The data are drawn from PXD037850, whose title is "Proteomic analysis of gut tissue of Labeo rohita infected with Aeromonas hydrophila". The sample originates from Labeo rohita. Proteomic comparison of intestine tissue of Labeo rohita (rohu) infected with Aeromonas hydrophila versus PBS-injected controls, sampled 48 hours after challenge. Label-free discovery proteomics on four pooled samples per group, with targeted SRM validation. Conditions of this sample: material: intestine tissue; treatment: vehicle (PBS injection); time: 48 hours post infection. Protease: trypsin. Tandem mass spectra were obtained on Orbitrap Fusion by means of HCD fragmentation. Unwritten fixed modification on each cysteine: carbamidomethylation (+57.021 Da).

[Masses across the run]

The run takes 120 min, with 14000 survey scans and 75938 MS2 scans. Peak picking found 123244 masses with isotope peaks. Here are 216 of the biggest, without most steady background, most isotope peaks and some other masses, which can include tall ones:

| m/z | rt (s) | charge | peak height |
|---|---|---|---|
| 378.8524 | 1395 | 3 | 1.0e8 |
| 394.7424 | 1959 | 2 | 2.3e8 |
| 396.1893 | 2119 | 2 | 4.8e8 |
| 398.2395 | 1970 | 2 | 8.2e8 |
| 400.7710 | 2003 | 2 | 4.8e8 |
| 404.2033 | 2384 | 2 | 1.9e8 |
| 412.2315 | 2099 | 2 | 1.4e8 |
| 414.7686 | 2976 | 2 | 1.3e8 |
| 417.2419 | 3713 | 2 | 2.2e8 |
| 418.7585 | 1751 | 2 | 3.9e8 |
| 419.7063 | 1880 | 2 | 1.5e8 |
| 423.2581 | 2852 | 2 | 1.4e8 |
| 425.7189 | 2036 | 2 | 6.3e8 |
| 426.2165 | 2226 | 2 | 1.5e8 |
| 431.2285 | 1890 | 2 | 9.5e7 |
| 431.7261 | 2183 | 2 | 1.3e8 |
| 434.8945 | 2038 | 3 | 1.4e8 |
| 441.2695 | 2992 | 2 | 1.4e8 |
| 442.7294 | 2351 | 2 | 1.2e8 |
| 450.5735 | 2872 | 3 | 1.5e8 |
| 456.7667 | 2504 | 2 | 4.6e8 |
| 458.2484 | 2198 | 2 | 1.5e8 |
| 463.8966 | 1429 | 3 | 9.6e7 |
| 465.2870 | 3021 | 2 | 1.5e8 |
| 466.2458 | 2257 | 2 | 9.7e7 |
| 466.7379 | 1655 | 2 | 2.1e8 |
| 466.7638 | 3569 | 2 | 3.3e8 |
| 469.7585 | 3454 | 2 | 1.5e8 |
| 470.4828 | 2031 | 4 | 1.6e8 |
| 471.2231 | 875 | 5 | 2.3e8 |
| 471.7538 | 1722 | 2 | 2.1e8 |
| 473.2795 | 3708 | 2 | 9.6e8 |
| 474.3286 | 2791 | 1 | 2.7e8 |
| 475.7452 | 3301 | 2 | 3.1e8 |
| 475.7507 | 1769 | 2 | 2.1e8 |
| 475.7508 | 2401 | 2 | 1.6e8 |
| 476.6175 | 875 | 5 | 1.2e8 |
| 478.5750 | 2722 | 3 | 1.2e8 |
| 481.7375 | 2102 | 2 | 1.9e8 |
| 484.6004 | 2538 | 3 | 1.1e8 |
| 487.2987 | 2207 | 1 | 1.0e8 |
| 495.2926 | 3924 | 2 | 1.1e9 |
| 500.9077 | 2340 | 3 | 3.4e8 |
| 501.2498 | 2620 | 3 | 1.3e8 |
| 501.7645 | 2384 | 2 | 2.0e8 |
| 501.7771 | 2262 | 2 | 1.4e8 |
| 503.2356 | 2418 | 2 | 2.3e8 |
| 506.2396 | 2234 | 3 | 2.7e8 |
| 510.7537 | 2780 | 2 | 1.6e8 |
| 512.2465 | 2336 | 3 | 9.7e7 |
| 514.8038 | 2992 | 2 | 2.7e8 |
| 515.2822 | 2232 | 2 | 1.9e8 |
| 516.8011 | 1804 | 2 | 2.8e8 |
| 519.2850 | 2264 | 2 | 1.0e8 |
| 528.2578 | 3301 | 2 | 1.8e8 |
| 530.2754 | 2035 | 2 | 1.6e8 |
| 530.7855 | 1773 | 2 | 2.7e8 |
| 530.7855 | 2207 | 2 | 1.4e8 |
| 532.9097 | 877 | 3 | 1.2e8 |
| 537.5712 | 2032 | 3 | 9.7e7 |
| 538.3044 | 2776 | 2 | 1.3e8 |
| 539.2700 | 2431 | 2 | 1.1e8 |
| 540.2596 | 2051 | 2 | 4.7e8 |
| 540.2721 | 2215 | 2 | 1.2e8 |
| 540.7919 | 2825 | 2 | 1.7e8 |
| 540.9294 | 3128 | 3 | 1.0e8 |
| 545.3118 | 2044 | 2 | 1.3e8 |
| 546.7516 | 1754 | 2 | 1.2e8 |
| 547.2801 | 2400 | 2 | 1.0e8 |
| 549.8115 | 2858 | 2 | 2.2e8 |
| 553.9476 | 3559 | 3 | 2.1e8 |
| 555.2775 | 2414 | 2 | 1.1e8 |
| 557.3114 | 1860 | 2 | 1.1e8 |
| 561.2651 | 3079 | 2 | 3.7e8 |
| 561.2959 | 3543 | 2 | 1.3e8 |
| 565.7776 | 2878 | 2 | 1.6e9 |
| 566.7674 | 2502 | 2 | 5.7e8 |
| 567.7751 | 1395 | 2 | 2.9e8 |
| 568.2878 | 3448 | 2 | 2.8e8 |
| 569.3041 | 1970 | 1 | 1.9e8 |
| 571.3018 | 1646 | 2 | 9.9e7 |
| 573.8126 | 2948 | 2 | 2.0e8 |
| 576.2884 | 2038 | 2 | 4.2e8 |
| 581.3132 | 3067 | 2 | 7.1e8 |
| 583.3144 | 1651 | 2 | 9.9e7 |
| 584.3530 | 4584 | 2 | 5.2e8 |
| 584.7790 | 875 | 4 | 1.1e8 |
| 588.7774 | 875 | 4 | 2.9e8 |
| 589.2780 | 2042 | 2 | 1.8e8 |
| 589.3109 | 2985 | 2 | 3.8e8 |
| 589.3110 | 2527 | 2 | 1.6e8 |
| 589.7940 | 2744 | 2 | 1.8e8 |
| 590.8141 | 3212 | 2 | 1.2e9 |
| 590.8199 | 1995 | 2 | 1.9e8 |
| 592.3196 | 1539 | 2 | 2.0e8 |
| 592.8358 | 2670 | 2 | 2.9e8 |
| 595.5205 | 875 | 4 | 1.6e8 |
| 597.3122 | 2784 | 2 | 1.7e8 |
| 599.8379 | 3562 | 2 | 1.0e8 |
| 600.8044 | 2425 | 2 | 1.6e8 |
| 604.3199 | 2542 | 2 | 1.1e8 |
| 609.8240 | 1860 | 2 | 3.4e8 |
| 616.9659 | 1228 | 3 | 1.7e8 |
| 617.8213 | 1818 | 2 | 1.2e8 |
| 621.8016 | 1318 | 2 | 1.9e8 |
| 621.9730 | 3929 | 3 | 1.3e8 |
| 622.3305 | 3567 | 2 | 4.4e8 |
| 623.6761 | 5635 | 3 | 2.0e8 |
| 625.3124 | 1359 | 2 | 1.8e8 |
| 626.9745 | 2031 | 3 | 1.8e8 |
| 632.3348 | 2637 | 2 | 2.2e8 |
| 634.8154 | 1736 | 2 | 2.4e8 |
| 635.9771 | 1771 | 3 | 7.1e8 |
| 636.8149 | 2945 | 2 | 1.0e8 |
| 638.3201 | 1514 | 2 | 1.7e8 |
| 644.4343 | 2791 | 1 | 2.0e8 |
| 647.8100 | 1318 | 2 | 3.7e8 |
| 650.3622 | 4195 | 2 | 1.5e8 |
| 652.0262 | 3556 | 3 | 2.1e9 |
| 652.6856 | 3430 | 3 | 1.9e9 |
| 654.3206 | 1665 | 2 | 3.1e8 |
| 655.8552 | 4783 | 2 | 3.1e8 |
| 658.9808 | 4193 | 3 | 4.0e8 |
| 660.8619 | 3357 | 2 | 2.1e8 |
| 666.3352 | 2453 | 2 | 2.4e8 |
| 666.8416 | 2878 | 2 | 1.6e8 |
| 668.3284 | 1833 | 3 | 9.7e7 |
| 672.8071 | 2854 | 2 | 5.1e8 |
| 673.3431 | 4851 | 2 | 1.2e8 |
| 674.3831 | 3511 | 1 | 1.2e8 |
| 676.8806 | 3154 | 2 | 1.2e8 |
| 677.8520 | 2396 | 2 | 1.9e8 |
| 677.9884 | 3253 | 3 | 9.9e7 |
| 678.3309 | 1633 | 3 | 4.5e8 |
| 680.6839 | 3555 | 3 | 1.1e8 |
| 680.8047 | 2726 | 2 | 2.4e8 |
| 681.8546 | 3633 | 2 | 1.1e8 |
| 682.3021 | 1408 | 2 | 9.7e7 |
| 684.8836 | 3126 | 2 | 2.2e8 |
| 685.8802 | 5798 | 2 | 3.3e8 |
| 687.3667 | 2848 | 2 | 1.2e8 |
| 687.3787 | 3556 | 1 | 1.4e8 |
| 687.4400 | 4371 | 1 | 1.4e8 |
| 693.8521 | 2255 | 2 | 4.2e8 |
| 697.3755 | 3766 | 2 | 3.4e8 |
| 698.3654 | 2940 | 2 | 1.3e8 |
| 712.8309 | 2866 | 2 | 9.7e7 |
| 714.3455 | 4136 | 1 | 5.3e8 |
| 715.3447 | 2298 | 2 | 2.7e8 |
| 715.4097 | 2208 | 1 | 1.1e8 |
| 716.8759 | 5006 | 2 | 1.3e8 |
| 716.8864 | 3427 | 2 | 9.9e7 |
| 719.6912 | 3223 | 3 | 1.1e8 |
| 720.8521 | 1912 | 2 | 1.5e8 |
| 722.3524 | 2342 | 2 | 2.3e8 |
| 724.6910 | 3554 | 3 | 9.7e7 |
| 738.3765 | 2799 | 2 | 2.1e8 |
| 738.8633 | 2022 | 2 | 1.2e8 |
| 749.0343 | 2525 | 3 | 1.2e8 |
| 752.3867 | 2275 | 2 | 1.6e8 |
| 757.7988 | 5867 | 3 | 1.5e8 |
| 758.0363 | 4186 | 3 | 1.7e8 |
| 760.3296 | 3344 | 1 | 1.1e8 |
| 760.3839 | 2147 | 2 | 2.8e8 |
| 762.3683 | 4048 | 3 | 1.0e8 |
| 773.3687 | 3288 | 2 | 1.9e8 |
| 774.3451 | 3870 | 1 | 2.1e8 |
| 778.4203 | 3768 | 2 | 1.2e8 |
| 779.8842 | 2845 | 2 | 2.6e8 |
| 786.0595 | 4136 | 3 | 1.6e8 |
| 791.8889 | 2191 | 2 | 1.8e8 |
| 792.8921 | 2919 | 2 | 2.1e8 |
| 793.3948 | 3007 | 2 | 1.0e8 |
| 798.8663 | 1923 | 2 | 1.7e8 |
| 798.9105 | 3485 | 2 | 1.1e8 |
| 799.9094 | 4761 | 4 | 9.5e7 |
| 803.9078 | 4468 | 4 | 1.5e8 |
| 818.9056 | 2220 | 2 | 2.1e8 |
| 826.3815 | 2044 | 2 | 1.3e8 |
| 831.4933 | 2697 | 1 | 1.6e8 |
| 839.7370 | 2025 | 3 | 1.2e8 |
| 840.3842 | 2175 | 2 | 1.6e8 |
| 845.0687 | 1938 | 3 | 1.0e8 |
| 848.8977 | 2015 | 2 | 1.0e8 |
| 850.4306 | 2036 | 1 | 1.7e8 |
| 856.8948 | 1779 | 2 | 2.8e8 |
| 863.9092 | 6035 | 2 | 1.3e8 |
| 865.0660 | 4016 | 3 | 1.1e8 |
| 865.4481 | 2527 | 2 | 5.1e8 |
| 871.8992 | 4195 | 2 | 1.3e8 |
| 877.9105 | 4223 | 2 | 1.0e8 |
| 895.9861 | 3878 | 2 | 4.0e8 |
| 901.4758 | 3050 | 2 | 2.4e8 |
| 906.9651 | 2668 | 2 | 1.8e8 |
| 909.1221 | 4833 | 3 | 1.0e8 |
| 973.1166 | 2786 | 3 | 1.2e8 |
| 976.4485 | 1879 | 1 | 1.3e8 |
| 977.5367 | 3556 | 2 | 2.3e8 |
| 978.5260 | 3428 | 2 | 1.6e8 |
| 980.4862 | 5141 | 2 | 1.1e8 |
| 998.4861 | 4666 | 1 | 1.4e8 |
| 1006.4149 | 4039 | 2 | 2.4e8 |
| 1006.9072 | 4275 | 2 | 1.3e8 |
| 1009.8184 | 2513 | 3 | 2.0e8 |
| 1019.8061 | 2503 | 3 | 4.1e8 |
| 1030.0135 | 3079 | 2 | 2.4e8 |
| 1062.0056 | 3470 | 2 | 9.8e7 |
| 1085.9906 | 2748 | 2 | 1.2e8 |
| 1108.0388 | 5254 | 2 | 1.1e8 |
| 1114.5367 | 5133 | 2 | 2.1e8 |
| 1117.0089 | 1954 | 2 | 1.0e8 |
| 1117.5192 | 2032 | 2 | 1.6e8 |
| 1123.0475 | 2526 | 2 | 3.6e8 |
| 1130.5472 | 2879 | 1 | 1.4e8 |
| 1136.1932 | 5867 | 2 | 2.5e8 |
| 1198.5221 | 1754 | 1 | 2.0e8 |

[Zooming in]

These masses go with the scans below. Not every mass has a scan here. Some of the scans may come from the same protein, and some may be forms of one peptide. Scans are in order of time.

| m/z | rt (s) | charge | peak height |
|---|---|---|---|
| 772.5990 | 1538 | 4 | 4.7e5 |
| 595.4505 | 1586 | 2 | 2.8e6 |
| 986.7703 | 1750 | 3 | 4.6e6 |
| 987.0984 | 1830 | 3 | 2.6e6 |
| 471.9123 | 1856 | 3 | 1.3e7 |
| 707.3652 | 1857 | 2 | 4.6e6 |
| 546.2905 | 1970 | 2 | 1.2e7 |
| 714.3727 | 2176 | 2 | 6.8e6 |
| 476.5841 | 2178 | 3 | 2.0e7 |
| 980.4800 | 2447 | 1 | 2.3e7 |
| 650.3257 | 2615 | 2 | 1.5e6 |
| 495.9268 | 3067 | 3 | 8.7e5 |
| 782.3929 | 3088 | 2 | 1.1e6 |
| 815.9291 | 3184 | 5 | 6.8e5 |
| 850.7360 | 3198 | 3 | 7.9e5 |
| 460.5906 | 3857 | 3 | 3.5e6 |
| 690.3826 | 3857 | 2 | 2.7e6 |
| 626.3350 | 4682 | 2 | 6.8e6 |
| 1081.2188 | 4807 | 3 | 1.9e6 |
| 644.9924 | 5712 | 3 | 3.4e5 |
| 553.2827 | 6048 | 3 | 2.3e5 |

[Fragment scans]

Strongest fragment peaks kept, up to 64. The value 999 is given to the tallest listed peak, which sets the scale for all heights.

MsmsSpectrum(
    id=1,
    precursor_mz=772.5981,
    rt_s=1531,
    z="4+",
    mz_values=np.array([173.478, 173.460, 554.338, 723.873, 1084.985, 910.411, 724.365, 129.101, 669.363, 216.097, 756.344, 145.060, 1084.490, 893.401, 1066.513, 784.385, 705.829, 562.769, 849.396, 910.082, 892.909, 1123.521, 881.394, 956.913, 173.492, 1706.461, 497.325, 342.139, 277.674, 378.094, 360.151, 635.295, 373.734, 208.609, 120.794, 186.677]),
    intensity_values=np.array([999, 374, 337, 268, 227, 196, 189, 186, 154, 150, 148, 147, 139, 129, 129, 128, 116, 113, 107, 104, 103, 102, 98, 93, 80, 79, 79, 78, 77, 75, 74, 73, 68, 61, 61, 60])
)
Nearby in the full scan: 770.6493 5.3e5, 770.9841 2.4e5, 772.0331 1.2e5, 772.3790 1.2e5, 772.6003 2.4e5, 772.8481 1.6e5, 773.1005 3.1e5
Possible sequences:
#1 SGSQSSEEKPASGASGETGETGPNADN[Deamidated]GPPRK | good
From: Chromosomal D1-like protein (ROHU_010679, A0A498LPJ1)
Annotated peaks: 129.101 [y(1)-H2O], 145.060 [b(2)], 216.097 [int. ASG], 277.674 [y(5)^2], 342.139 [b(4)-H2O], 360.151 [b(4)], 497.325 [y(4)], 554.338 [y(5)], 669.363 [y(6)], 705.829 [y(14)^2], 756.344 [y(15)^2], 784.385 [y(7)], 849.396 [y(17)^2], 892.909 [y(18)^2], 910.082 [y(28)^3], 910.411 [y(28)^3 isotope], 956.913 [y(20)^2], 1066.513 [y(10)], 1084.490 [y(23)^2], 1084.985 [y(23)^2 isotope], 1123.521 [y(11)]

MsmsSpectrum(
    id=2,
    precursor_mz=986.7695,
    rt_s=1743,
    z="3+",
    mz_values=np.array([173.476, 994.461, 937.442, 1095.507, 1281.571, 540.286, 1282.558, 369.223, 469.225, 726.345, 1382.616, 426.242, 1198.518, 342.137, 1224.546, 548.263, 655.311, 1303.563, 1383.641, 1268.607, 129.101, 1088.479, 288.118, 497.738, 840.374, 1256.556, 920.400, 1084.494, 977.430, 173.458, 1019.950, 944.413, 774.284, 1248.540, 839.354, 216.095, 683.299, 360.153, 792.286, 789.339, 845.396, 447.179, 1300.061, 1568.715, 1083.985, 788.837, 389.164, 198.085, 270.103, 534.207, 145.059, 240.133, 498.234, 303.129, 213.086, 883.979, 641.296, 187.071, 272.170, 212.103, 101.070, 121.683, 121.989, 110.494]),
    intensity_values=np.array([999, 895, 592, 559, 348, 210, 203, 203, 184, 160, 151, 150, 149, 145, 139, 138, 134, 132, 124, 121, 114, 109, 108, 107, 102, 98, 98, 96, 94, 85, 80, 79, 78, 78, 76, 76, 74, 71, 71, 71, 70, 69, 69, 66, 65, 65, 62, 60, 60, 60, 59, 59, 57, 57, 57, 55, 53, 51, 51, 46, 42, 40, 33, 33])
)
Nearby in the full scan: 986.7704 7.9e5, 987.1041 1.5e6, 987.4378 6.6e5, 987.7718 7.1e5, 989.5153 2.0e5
Against scan 1, this peptide measures about 129.08 Da lighter. The peaks in common include that scan's b(2) and b(4). Shifted by that mass, divided by the ion's charge: that scan's y(6) to 540.286 (y(5) here), y(7) to 655.311 (y(6) here), y(10) to 937.442 (y(9) here), y(11) to 994.461 (y(10) here), y(14)^2 to 641.296 (y(13)^2 here).
Possible sequences:
#1 SGSQSSEEKPASGASGETGETGPNADNGPPR | firm
From: Chromosomal D1-like protein (ROHU_010679, A0A498LPJ1)
Annotated peaks: 101.070 [imm(Q)], 145.059 [b(2)], 187.071 [int. GE], 198.085 [int. SQ-H2O], 212.103 [int. PN], 216.095 [int. SQ], 272.170 [y(2)], 288.118 [int. GET], 303.129 [int. SQS], 342.137 [b(4)-H2O], 360.153 [b(4)], 369.223 [y(3)], 389.164 [int. TGET], 426.242 [y(4)], 447.179 [b(5)], 469.225 [y(9)^2], 497.738 [y(10)^2], 534.207 [b(6)], 540.286 [y(5)], 548.263 [y(11)^2], 641.296 [y(13)^2], 655.311 [y(6)], 683.299 [y(14)-NH3^2], 726.345 [y(7)], 774.284 [b(8)-H2O], 788.837 [b(17)^2], 789.339 [b(17)^2 isotope], 792.286 [b(8)], 839.354 [b(18)^2], 920.400 [b(9)], 937.442 [y(9)], 977.430 [y(10)-NH3], 994.461 [y(10)], 1019.950 [y(22)^2], 1083.985 [y(23)^2], 1084.494 [y(23)^2 isotope], 1088.479 [b(11)], 1095.507 [y(11)], 1224.546 [y(12)], 1256.556 [y(26)^2], 1281.571 [y(13)], 1300.061 [y(27)^2], 1303.563 [b(14)], 1382.616 [y(14)]

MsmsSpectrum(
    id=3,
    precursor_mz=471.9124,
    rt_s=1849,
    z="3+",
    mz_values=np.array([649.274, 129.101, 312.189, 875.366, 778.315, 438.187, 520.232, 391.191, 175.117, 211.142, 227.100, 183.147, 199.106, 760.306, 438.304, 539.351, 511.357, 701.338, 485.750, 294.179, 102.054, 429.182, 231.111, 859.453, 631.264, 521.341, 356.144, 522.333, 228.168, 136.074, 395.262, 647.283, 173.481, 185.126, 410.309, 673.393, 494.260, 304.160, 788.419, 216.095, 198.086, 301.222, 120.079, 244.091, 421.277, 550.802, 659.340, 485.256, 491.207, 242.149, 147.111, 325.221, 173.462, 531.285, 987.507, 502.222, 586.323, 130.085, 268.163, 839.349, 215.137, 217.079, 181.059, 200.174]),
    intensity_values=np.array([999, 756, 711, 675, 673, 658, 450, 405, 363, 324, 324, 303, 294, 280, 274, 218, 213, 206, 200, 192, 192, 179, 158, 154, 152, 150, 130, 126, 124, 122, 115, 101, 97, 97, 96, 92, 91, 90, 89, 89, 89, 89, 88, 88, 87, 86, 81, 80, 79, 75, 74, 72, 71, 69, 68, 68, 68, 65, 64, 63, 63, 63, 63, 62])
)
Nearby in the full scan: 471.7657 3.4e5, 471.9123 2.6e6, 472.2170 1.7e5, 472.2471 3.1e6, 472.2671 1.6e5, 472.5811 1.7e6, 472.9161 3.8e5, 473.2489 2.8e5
Possible sequences:
#1 KVPLTPEEESER | firm
From: Chromosomal D1-like protein (ROHU_010679, A0A498LPJ1)
Annotated peaks: 102.054 [imm(E)], 175.117 [y(1)], 199.106 [int. TP], 200.174 [a(2)], 211.142 [b(2)-NH3], 215.137 [int. LT], 217.079 [int. ES], 227.100 [int. PE], 228.168 [b(2)], 294.179 [int. PLT-H2O], 304.160 [y(2)], 312.189 [int. PLT], 325.221 [b(3)], 356.144 [int. PEE], 391.191 [y(3)], 410.309 [a(4)], 421.277 [b(4)-NH3], 429.182 [y(7)-H2O^2], 438.187 [y(7)^2], 438.304 [b(4)], 502.222 [y(4)-H2O], 511.357 [a(5)], 520.232 [y(4)], 521.341 [b(5)-H2O], 539.351 [b(5)], 631.264 [y(5)-H2O], 649.274 [y(5)], 760.306 [y(6)-H2O], 778.315 [y(6)], 875.366 [y(7)]

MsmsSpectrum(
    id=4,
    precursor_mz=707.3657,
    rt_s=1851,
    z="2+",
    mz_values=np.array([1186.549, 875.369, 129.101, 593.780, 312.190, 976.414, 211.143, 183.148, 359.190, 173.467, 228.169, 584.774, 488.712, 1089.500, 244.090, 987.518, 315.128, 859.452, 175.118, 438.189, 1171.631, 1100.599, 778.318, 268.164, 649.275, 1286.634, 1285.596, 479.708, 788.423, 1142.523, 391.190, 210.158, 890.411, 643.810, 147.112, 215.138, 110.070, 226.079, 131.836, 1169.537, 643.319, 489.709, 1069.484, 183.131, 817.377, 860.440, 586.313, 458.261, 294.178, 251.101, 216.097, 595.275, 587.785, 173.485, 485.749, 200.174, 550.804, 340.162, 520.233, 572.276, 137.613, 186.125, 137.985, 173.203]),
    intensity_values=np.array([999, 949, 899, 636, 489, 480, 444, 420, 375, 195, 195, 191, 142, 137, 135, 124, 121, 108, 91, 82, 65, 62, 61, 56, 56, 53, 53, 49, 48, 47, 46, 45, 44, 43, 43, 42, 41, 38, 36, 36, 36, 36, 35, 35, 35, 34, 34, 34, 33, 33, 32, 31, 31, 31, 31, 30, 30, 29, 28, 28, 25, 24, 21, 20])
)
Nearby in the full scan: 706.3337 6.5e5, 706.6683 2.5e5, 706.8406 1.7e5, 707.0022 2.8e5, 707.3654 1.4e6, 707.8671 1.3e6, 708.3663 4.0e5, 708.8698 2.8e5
The same neutral mass as scan 3, in a different charge state and at about the same time. Recurring here: scan 3's b(2), y(1), y(3), y(4), y(5), y(6), y(7) and y(7)^2.
Possible sequences:
#1 KVPLTPEEESER | firm
From: Chromosomal D1-like protein (ROHU_010679, A0A498LPJ1)
Annotated peaks: 175.118 [y(1)], 200.174 [a(2)], 210.158 [b(2)-H2O], 211.143 [b(2)-NH3], 215.138 [int. LT], 228.169 [b(2)], 294.178 [int. PLT-H2O], 312.190 [int. PLT], 391.190 [y(3)], 438.189 [y(7)^2], 479.708 [y(8)-H2O^2], 488.712 [y(8)^2], 520.233 [y(4)], 584.774 [y(10)-H2O^2], 593.780 [y(10)^2], 643.319 [y(11)^2], 649.275 [y(5)], 778.318 [y(6)], 875.369 [y(7)], 976.414 [y(8)], 1089.500 [y(9)], 1186.549 [y(10)]

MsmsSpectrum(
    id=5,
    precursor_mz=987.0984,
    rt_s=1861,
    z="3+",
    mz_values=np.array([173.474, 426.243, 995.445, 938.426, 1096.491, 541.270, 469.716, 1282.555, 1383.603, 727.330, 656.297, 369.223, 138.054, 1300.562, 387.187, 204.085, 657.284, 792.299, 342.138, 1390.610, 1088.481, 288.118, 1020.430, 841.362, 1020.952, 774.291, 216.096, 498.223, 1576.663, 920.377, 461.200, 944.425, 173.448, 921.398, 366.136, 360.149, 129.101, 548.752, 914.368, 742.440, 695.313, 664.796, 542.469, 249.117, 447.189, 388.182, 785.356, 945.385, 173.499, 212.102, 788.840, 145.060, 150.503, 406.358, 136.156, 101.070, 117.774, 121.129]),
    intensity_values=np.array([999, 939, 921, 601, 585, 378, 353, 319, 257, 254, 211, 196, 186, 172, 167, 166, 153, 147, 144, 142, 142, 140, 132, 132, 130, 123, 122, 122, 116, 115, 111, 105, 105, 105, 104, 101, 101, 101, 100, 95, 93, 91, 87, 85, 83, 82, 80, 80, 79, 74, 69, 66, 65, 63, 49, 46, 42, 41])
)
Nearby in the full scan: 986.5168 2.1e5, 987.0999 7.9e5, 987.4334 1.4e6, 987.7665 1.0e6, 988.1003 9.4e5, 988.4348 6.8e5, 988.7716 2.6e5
Against scan 2, the neutral mass is about 0.99 Da heavier. Recurring here: scan 2's b(2), b(4), b(8), b(11), b(17)^2, y(3) and y(4). Shifted by that mass, divided by the ion's charge: that scan's y(5) to 541.270, y(6) to 656.297, y(7) to 727.330, y(9) to 938.426, y(9)^2 to 469.716.
Possible sequences:
#1 SGSQSSEEKPASGASGETGETGPNADN[Deamidated]GPPR | firm
From: Chromosomal D1-like protein (ROHU_010679, A0A498LPJ1)
Annotated peaks: 101.070 [imm(Q)], 145.060 [b(2)], 212.102 [int. PN], 216.096 [int. SQ], 288.118 [int. GET], 342.138 [b(4)-H2O], 360.149 [b(4)], 369.223 [y(3)], 387.187 [int. EEK], 426.243 [y(4)], 461.200 [y(9)-NH3^2], 469.716 [y(9)^2], 498.223 [y(10)^2], 541.270 [y(5)], 548.752 [y(11)^2], 656.297 [y(6)], 727.330 [y(7)], 774.291 [b(8)-H2O], 788.840 [b(17)^2], 792.299 [b(8)], 841.362 [y(8)], 920.377 [b(9)], 921.398 [y(9)-NH3], 938.426 [y(9)], 995.445 [y(10)], 1020.430 [y(22)^2], 1088.481 [b(11)], 1096.491 [y(11)], 1282.555 [y(13)], 1300.562 [y(27)^2], 1383.603 [y(14)], 1390.610 [b(15)], 1576.663 [b(17)]

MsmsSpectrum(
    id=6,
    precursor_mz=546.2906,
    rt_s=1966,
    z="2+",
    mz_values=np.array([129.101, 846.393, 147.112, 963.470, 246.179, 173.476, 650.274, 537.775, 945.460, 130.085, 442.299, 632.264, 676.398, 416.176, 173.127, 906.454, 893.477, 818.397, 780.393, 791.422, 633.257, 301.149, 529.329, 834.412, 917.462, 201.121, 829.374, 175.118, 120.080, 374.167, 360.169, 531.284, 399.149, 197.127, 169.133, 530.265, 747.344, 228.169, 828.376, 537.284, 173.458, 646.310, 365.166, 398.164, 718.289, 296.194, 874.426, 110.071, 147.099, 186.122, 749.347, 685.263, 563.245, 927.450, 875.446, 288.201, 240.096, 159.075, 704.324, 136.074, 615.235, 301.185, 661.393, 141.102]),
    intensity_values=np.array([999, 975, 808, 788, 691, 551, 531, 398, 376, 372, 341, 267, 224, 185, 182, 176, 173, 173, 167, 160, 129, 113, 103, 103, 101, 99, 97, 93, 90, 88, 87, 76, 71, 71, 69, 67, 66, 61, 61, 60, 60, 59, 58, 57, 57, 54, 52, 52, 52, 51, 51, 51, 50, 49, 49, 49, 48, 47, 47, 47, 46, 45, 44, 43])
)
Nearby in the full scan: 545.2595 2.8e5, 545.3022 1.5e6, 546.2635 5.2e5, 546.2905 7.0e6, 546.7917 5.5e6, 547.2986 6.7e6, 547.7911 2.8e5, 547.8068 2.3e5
Possible sequences:
#1 KGDDFSPVVK | firm
From: Chromosomal D1-like protein (ROHU_010679, A0A498LPJ1)
Annotated peaks: 120.080 [imm(F)], 129.101 [y(1)-H2O], 130.085 [y(1)-NH3], 147.112 [y(1)], 169.133 [int. PV-CO], 186.122 [b(2)], 197.127 [int. PV], 228.169 [y(2)-H2O], 246.179 [y(2)], 296.194 [int. PVV], 301.149 [b(3)], 365.166 [b(7)-H2O^2], 374.167 [b(7)^2], 398.164 [b(4)-H2O], 399.149 [b(4)-NH3], 416.176 [b(4)], 442.299 [y(4)], 529.329 [y(5)], 537.284 [prec-H2O^2], 537.775 [prec-NH3^2], 563.245 [b(5)], 632.264 [b(6)-H2O], 650.274 [b(6)], 676.398 [y(6)], 791.422 [y(7)], 818.397 [a(8)], 828.376 [b(8)-H2O], 829.374 [b(8)-NH3], 846.393 [b(8)], 906.454 [y(8)], 917.462 [a(9)], 927.450 [b(9)-H2O], 945.460 [b(9)], 963.470 [y(9)]

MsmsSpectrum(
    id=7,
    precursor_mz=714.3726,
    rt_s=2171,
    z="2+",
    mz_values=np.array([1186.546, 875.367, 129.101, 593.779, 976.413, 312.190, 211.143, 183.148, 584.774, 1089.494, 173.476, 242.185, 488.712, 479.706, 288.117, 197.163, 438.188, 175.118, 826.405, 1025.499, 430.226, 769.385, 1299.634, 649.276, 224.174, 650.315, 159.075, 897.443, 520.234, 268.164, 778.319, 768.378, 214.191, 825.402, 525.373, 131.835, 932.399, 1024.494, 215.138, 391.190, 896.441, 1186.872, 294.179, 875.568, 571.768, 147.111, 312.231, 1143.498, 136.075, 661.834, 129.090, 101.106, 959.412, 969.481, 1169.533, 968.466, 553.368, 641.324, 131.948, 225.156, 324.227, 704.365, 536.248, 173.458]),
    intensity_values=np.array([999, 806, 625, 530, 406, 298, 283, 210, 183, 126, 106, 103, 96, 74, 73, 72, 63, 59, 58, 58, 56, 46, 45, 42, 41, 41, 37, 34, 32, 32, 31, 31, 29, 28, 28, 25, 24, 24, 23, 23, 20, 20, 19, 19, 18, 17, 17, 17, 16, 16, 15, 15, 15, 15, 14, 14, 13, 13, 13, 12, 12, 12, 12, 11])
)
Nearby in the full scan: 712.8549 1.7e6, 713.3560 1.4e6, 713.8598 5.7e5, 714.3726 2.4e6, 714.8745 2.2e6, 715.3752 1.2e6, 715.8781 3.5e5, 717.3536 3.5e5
Possible sequences:
#1 KIPLTPEEESER | firm
From: Chromosomal D1-like protein (ROHU_010679, A0A498LPJ1)
Annotated peaks: 101.106 [a(1)], 175.118 [y(1)], 183.148 [int. IP-CO], 211.143 [int. IP], 214.191 [a(2)], 215.138 [int. LT], 224.174 [b(2)-H2O], 225.156 [b(2)-NH3], 242.185 [b(2)], 294.179 [int. PLT-H2O], 312.190 [int. PLT], 324.227 [int. IPL], 391.190 [y(3)], 438.188 [y(7)^2], 479.706 [y(8)-H2O^2], 488.712 [y(8)^2], 520.234 [y(4)], 525.373 [a(5)], 536.248 [y(9)-H2O^2], 553.368 [b(5)], 584.774 [y(10)-H2O^2], 593.779 [y(10)^2], 641.324 [y(11)-H2O^2], 649.276 [y(5)], 650.315 [y(11)^2], 778.319 [y(6)], 875.367 [y(7)], 976.413 [y(8)], 1089.494 [y(9)], 1169.533 [y(10)-NH3], 1186.546 [y(10)], 1299.634 [y(11)]

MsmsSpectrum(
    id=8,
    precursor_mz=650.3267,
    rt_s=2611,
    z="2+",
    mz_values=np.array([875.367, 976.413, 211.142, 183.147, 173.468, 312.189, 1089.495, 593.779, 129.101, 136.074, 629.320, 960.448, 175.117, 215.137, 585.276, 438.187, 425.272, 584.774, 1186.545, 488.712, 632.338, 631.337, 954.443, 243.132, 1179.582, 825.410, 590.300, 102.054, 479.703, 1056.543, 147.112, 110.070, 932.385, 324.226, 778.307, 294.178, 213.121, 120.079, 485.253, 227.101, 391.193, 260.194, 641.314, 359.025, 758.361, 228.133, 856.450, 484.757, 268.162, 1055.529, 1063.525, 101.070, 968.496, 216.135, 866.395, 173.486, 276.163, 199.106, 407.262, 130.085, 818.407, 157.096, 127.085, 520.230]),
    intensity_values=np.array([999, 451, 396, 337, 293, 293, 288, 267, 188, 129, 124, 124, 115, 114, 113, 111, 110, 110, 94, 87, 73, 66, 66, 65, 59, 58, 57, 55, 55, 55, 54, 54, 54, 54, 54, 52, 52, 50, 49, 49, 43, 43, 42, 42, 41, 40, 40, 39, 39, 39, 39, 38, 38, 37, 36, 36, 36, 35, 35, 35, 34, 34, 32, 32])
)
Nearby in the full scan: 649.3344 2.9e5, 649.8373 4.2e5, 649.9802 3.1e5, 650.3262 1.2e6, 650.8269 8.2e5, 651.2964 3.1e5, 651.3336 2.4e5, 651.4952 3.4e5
Compared with scan 7, this peptide measures about 128.09 Da lighter. The peaks in common include scan 7's y(6), y(7), y(7)^2, y(8), y(8)^2, y(9), y(10) and y(10)^2. Shifted by that mass: scan 7's b(5) to 425.272 (b(4) here).
Possible sequences:
#1 IPLTPEEESER | firm
From: Chromosomal D1-like protein (ROHU_010679, A0A498LPJ1)
Annotated peaks: 102.054 [imm(E)], 175.117 [y(1)], 183.147 [a(2)], 199.106 [int. TP], 211.142 [b(2)], 215.137 [int. LT], 227.101 [int. PE], 294.178 [int. PLT-H2O], 312.189 [int. PLT], 324.226 [b(3)], 391.193 [y(3)], 407.262 [b(4)-H2O], 425.272 [b(4)], 438.187 [y(7)^2], 479.703 [y(8)-H2O^2], 488.712 [y(8)^2], 520.230 [y(4)], 584.774 [y(10)-H2O^2], 585.276 [y(10)-H2O^2 isotope], 593.779 [y(10)^2], 641.314 [prec-H2O^2], 778.307 [y(6)], 875.367 [y(7)], 976.413 [y(8)], 1089.495 [y(9)], 1186.545 [y(10)]
Likely also present: LESPIEPGQEAK (2+), giving 147.112 [y(1)], 243.132 [b(2)], 629.320 [y(6)], 758.361 [y(7)], 968.496 [y(9)], 1055.529 [y(10)]

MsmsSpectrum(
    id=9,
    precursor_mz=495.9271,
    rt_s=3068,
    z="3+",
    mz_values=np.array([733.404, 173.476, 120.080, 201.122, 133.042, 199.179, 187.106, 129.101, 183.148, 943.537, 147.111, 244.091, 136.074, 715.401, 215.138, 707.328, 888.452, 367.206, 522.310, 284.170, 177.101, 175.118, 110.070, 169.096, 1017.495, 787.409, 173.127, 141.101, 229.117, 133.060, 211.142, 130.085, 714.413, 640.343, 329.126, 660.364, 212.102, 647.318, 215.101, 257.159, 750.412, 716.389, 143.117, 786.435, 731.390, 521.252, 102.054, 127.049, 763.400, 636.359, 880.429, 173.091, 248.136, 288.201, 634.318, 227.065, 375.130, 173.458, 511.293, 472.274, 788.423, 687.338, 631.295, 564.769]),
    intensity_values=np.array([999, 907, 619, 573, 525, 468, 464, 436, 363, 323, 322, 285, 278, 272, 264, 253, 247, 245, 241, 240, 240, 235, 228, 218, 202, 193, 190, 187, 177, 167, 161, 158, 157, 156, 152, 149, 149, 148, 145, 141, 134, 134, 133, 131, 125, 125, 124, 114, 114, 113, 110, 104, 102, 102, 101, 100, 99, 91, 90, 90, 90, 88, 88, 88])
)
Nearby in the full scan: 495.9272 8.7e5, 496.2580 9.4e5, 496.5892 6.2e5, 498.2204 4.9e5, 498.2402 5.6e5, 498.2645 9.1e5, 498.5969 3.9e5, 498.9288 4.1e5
Possible sequences:
#1 DVCPAPIPNPHLR | firm
From: UPF0687 C20orf27-like protein (ROHU_001793, A0A498P2E7)
Annotated peaks: 110.070 [imm(H)], 133.042 [imm(C(cam))], 175.118 [y(1)], 187.106 [a(2)], 215.101 [b(2)], 288.201 [y(2)], 329.126 [int. CPA], 367.206 [y(6)^2], 375.130 [b(3)], 472.274 [y(8)^2], 522.310 [y(4)], 647.318 [b(12)-H2O^2], 733.404 [y(6)], 943.537 [y(8)]

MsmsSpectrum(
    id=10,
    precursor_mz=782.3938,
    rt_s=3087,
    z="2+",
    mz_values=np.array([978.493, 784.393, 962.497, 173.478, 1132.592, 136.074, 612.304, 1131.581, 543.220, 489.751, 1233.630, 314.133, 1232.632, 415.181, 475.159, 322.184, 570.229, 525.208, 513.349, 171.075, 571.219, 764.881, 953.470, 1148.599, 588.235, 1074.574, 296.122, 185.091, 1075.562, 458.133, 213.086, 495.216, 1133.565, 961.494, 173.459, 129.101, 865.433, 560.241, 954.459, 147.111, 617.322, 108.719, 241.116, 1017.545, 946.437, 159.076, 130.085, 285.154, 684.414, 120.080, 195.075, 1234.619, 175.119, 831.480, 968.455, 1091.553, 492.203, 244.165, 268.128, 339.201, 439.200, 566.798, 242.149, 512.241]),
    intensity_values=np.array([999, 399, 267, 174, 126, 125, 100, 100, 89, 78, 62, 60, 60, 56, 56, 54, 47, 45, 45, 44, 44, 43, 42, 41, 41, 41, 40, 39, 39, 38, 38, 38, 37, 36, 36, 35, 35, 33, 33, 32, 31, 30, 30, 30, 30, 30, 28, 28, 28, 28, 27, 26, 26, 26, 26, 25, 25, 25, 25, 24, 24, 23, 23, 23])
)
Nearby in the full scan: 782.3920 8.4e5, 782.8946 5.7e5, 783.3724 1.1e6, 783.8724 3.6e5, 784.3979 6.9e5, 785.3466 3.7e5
Possible sequences:
#1 [Acetyl]-STTTGGGEFGNPLRK | good
From: START domain-containing protein 10 (ROHU_032321, A0A498LGY1)
Annotated peaks: 120.080 [imm(F)], 129.101 [y(1)-H2O], 130.085 [y(1)-NH3], 147.111 [y(1)], 213.086 [b(2)-H2O], 314.133 [b(3)-H2O], 415.181 [b(4)-H2O], 513.349 [y(4)], 684.414 [y(6)], 831.480 [y(7)], 1017.545 [y(9)], 1074.574 [y(10)], 1131.581 [y(11)], 1132.592 [y(11) isotope], 1232.632 [y(12)], 1233.630 [y(12) isotope]

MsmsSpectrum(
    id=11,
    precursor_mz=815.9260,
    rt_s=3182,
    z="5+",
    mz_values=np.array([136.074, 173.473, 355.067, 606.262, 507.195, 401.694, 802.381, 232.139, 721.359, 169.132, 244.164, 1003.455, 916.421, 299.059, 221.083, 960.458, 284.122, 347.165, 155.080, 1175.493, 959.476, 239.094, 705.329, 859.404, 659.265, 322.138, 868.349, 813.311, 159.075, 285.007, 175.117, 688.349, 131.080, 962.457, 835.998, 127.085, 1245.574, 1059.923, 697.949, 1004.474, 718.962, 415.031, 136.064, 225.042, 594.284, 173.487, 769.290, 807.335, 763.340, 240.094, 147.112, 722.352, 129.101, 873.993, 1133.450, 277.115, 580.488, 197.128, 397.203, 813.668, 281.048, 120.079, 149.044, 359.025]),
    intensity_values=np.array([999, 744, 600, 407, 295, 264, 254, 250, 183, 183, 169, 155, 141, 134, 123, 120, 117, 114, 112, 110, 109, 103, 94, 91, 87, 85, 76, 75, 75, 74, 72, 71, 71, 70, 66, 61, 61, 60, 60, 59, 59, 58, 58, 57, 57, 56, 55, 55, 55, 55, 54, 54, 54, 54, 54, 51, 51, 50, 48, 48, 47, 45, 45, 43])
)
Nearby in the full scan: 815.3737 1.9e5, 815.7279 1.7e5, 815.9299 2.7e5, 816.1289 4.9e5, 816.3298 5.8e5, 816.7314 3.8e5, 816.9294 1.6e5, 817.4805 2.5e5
Possible sequences: none found

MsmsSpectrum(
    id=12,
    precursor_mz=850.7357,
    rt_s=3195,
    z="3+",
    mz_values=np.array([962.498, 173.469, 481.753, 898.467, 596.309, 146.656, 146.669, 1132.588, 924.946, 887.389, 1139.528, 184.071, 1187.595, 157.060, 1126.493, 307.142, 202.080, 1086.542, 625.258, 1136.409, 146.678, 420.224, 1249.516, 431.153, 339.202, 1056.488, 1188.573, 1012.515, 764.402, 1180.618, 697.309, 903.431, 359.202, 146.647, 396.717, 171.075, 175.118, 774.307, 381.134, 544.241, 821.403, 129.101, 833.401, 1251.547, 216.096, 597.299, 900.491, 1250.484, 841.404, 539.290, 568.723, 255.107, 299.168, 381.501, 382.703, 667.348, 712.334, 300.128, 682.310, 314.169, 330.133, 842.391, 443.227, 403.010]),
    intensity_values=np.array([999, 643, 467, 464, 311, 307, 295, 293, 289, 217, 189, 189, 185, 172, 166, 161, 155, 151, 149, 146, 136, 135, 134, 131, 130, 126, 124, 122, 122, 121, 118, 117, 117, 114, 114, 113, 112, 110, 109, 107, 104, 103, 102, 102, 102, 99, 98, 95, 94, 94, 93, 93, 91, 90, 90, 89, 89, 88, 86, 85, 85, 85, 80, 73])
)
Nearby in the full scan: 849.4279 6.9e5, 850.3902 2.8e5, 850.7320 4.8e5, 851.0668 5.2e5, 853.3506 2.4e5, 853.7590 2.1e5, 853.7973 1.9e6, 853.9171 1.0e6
Possible sequences:
#1 SRVDCDSDSNLITSTPTGGNLPSR with an M+1 precursor | good
From: S phase cyclin A-associated in the endoplasmic reticulum isoform X1 (ROHU_019883, A0A498NDA3)
Annotated peaks: 175.118 [y(1)], 359.202 [y(3)], 568.723 [b(10)^2], 625.258 [b(11)^2], 764.402 [y(15)^2], 898.467 [y(9)], 1086.542 [y(11)], 1136.409 [b(10)], 1187.595 [y(12)], 1249.516 [b(11)]

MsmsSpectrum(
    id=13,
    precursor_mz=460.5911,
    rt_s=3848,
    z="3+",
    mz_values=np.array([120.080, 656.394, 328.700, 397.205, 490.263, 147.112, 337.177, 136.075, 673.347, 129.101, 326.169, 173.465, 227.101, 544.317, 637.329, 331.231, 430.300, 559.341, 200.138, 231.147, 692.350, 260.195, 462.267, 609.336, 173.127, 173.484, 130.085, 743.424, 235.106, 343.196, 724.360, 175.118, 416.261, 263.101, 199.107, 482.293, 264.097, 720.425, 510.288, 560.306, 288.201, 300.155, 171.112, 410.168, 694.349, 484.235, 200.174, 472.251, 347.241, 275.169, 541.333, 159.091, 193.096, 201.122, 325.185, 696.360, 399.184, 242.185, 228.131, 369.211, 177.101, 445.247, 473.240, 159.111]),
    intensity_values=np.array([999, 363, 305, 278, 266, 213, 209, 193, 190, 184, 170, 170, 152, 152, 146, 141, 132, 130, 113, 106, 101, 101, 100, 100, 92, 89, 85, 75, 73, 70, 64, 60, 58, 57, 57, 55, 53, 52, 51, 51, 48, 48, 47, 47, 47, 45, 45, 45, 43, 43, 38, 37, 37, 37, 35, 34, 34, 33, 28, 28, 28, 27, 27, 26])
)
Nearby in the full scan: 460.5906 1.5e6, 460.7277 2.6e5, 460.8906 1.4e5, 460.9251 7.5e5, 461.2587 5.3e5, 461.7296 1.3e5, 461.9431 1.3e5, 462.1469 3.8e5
Possible sequences:
#1 KVDFFSPEVAIK | firm
From: Chromosomal D1-like protein (ROHU_010679, A0A498LPJ1)
Annotated peaks: 120.080 [imm(F)], 129.101 [y(1)-H2O], 130.085 [y(1)-NH3], 147.112 [y(1)], 171.112 [int. VA], 199.107 [int. PE-CO], 200.174 [a(2)], 227.101 [int. PE], 235.106 [int. FS], 242.185 [y(2)-H2O], 260.195 [y(2)], 263.101 [int. DF], 300.155 [int. EVA], 325.185 [b(3)-H2O], 326.169 [b(3)-NH3], 328.700 [y(6)^2], 331.231 [y(3)], 343.196 [b(3)], 397.205 [int. PEVA], 410.168 [int. DFF], 430.300 [y(4)], 462.267 [a(4)], 472.251 [b(4)-H2O], 473.240 [b(4)-NH3], 490.263 [b(4)], 510.288 [int. PEVAI], 541.333 [y(5)-H2O], 559.341 [y(5)], 609.336 [a(5)], 637.329 [b(5)], 656.394 [y(6)], 724.360 [b(6)], 743.424 [y(7)]

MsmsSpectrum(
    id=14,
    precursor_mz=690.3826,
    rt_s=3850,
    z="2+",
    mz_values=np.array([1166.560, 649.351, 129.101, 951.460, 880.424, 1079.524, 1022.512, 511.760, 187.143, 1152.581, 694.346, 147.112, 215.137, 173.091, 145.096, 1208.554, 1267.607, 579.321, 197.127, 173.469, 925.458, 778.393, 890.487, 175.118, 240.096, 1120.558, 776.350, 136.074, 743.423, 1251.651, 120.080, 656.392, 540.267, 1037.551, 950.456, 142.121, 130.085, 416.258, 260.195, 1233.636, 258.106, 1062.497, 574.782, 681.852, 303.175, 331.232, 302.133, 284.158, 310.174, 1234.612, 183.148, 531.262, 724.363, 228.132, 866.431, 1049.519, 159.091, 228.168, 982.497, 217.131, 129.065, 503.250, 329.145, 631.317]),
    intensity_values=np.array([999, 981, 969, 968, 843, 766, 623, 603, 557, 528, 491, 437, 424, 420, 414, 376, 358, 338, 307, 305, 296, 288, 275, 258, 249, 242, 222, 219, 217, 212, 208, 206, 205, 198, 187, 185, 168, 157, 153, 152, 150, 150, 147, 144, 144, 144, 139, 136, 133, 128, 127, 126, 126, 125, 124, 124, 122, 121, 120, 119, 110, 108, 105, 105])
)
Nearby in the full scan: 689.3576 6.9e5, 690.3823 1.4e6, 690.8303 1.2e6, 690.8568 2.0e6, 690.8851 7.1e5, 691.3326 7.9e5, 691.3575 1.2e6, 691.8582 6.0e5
The same neutral mass as scan 13, at another charge and at about the same time. Recurring here: scan 13's b(6), y(1), y(2), y(3), y(6) and y(7).
Possible sequences:
#1 KVDFFSPEVAIK | firm
From: Chromosomal D1-like protein (ROHU_010679, A0A498LPJ1)
Annotated peaks: 120.080 [imm(F)], 129.101 [y(1)-H2O], 130.085 [y(1)-NH3], 147.112 [y(1)], 228.168 [b(2)], 260.195 [y(2)], 331.232 [y(3)], 656.392 [y(6)], 724.363 [b(6)], 743.423 [y(7)], 890.487 [y(8)], 950.456 [b(8)], 1037.551 [y(9)], 1049.519 [b(9)], 1120.558 [b(10)], 1152.581 [y(10)], 1233.636 [b(11)], 1234.612 [y(11)-NH3], 1251.651 [y(11)]
Likely also present: TAEQAWDYLQR (2+), giving 173.091 [b(2)], 175.118 [y(1)], 302.133 [b(3)], 303.175 [y(2)], 416.258 [y(3)], 579.321 [y(4)], 694.346 [y(5)], 880.424 [y(6)], 951.460 [y(7)], 1079.524 [y(8)], 1208.554 [y(9)]

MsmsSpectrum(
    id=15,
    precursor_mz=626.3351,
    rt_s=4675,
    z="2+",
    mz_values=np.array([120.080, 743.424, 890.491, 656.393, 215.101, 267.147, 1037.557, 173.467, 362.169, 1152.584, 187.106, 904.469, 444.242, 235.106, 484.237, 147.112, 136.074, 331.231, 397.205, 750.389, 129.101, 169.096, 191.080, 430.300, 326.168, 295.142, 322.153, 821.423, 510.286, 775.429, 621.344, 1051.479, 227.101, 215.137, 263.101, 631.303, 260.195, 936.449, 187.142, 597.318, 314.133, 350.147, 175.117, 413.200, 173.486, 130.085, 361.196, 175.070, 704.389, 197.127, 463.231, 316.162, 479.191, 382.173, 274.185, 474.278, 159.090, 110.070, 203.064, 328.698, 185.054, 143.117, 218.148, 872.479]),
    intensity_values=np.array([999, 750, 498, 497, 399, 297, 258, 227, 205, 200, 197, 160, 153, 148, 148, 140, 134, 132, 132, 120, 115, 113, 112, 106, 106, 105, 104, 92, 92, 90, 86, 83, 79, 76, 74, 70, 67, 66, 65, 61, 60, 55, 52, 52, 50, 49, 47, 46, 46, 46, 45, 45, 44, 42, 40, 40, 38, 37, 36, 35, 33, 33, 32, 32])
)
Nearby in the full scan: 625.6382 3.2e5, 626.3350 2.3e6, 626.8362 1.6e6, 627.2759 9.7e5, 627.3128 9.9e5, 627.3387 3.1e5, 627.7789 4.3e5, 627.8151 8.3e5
Compared with scan 14, the neutral mass is about 128.10 Da lighter. Shared peaks include that scan's y(1), y(2), y(3), y(6), y(7), y(8), y(9) and y(10).
Possible sequences:
#1 VDFFSPEVAIK | firm
From: Chromosomal D1-like protein (ROHU_010679, A0A498LPJ1)
Annotated peaks: 120.080 [imm(F)], 129.101 [y(1)-H2O], 130.085 [y(1)-NH3], 147.112 [y(1)], 187.106 [a(2)], 215.101 [b(2)], 227.101 [int. PE], 235.106 [int. FS], 260.195 [y(2)], 263.101 [int. DF], 267.147 [int. FF-CO], 295.142 [int. FF], 314.133 [int. SPE], 326.168 [int. PEV], 328.698 [y(6)^2], 331.231 [y(3)], 362.169 [b(3)], 382.173 [int. FFS], 397.205 [int. PEVA], 413.200 [int. SPEV], 430.300 [y(4)], 510.286 [int. PEVAI], 656.393 [y(6)], 743.424 [y(7)], 872.479 [y(8)-H2O], 890.491 [y(8)], 1037.557 [y(9)], 1152.584 [y(10)]

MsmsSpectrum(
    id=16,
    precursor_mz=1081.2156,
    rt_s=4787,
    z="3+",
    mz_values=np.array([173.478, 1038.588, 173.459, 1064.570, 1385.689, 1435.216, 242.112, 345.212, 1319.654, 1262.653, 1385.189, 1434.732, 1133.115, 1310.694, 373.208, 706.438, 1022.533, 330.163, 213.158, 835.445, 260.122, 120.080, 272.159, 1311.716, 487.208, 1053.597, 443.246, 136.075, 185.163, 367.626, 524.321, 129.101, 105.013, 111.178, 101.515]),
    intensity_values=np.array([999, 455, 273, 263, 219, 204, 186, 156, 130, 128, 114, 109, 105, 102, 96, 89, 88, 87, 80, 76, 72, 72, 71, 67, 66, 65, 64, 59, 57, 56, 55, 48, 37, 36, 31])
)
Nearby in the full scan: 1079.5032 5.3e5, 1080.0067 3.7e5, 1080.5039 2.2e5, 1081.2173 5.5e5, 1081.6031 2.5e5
Possible sequences: no peptide assigned

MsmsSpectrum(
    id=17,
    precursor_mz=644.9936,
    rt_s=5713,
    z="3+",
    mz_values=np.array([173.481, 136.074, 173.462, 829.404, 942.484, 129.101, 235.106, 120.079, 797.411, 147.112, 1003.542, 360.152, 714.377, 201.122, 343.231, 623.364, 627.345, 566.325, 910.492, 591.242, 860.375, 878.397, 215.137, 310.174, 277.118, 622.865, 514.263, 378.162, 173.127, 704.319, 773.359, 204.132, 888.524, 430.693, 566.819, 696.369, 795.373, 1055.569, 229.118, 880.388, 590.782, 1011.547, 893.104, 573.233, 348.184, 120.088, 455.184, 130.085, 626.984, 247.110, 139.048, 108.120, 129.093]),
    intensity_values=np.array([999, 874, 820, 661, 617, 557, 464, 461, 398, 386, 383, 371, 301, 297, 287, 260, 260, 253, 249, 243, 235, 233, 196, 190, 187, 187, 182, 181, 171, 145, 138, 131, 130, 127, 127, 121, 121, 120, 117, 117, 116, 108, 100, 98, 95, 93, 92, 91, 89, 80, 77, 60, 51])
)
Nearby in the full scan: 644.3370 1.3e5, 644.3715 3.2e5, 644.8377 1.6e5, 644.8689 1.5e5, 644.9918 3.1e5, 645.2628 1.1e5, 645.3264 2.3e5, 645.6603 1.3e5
Possible sequences:
#1 M[Oxidation]KADEISSLLDSLGFYK | firm
From: Seleno M-like protein (ROHU_019176, A0A498LJH1)
Annotated peaks: 120.079 [imm(F)], 129.101 [y(1)-H2O], 130.085 [y(1)-NH3], 136.074 [imm(Y)], 147.112 [y(1)], 173.127 [int. IS-CO], 201.122 [int. IS], 229.118 [int. LD], 310.174 [y(2)], 430.693 [b(8)-H2O^2], 514.263 [y(4)], 573.233 [b(5)-H2O], 591.242 [b(5)], 627.345 [y(5)], 696.369 [y(6)-H2O], 704.319 [b(6)], 714.377 [y(6)], 829.404 [y(7)], 860.375 [b(8)-H2O], 942.484 [y(8)], 1055.569 [y(9)]

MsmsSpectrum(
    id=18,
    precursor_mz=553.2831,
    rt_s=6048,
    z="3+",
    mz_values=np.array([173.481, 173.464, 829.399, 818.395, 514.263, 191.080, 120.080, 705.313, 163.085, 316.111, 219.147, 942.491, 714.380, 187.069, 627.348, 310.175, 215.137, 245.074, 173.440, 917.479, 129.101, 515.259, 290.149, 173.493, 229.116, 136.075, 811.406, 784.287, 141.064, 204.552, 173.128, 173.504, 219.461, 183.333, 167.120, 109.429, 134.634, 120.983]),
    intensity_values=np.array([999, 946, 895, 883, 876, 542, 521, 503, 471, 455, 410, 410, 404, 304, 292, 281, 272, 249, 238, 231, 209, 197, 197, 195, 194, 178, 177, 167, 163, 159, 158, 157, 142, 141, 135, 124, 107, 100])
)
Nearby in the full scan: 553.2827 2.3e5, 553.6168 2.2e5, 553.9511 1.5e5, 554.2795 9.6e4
Compared with scan 17, this peptide measures about 275.13 Da lighter. Shared peaks include scan 17's y(2), y(4), y(5), y(6), y(7) and y(8). Shifted by that mass: that scan's b(5) to 316.111 (b(3) here).
Possible sequences:
#1 ADEISSLLDSLGFYK | firm
From: Seleno M-like protein (ROHU_019176, A0A498LJH1)
Annotated peaks: 120.080 [imm(F)], 129.101 [y(1)-H2O], 136.075 [imm(Y)], 187.069 [b(2)], 310.175 [y(2)], 316.111 [b(3)], 514.263 [y(4)], 627.348 [y(5)], 714.380 [y(6)], 811.406 [b(8)-H2O], 829.399 [y(7)], 942.491 [y(8)]

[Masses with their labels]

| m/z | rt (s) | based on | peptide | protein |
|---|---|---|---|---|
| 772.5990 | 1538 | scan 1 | SGSQSSEEKPASGASGETGETGPNADN[Deamidated]GPPRK | Chromosomal D1-like protein (A0A498LPJ1) |
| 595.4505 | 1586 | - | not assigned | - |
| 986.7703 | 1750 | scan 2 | SGSQSSEEKPASGASGETGETGPNADNGPPR | Chromosomal D1-like protein (A0A498LPJ1) |
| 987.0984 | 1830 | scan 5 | SGSQSSEEKPASGASGETGETGPNADN[Deamidated]GPPR | Chromosomal D1-like protein (A0A498LPJ1) |
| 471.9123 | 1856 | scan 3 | KVPLTPEEESER | Chromosomal D1-like protein (A0A498LPJ1) |
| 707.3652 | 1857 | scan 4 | KVPLTPEEESER | Chromosomal D1-like protein (A0A498LPJ1) |
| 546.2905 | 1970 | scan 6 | KGDDFSPVVK | Chromosomal D1-like protein (A0A498LPJ1) |
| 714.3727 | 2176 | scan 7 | KIPLTPEEESER | Chromosomal D1-like protein (A0A498LPJ1) |
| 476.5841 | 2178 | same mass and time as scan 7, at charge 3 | KIPLTPEEESER | Chromosomal D1-like protein (A0A498LPJ1) |
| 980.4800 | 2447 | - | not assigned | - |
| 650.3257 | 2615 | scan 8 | IPLTPEEESER | Chromosomal D1-like protein (A0A498LPJ1) |
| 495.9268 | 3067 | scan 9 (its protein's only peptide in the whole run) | DVCPAPIPNPHLR | UPF0687 C20orf27-like protein (A0A498P2E7) (rests on one peptide) |
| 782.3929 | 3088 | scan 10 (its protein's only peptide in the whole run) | [Acetyl]-STTTGGGEFGNPLRK | START domain-containing protein 10 (A0A498LGY1) (rests on one peptide) |
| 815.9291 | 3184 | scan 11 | not assigned | - |
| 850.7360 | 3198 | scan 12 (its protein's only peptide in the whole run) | SRVDCDSDSNLITSTPTGGNLPSR with an M+1 precursor | S phase cyclin A-associated in the endoplasmic reticulum isoform X1 (A0A498NDA3) (rests on one peptide) |
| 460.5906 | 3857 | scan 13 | KVDFFSPEVAIK | Chromosomal D1-like protein (A0A498LPJ1) |
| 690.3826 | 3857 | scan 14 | KVDFFSPEVAIK | Chromosomal D1-like protein (A0A498LPJ1) |
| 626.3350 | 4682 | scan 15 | VDFFSPEVAIK | Chromosomal D1-like protein (A0A498LPJ1) |
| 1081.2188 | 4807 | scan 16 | not assigned | - |
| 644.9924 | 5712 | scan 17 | M[Oxidation]KADEISSLLDSLGFYK | Seleno M-like protein (A0A498LJH1) |
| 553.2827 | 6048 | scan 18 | ADEISSLLDSLGFYK | Seleno M-like protein (A0A498LJH1) |

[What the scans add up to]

- Scans 1, 2, 3, 4, 5, 6, 7, 8, 13, 14 and 15: 8 peptides of Chromosomal D1-like protein (ROHU_010679, A0A498LPJ1). These scans cover residues 50-61, 81-92, 166-175, 190-201 and 245-276 of its 314 residues.
- Scans 17 and 18: 2 peptides of Seleno M-like protein (ROHU_019176, A0A498LJH1). These scans cover residues 46-62 of its 86 residues.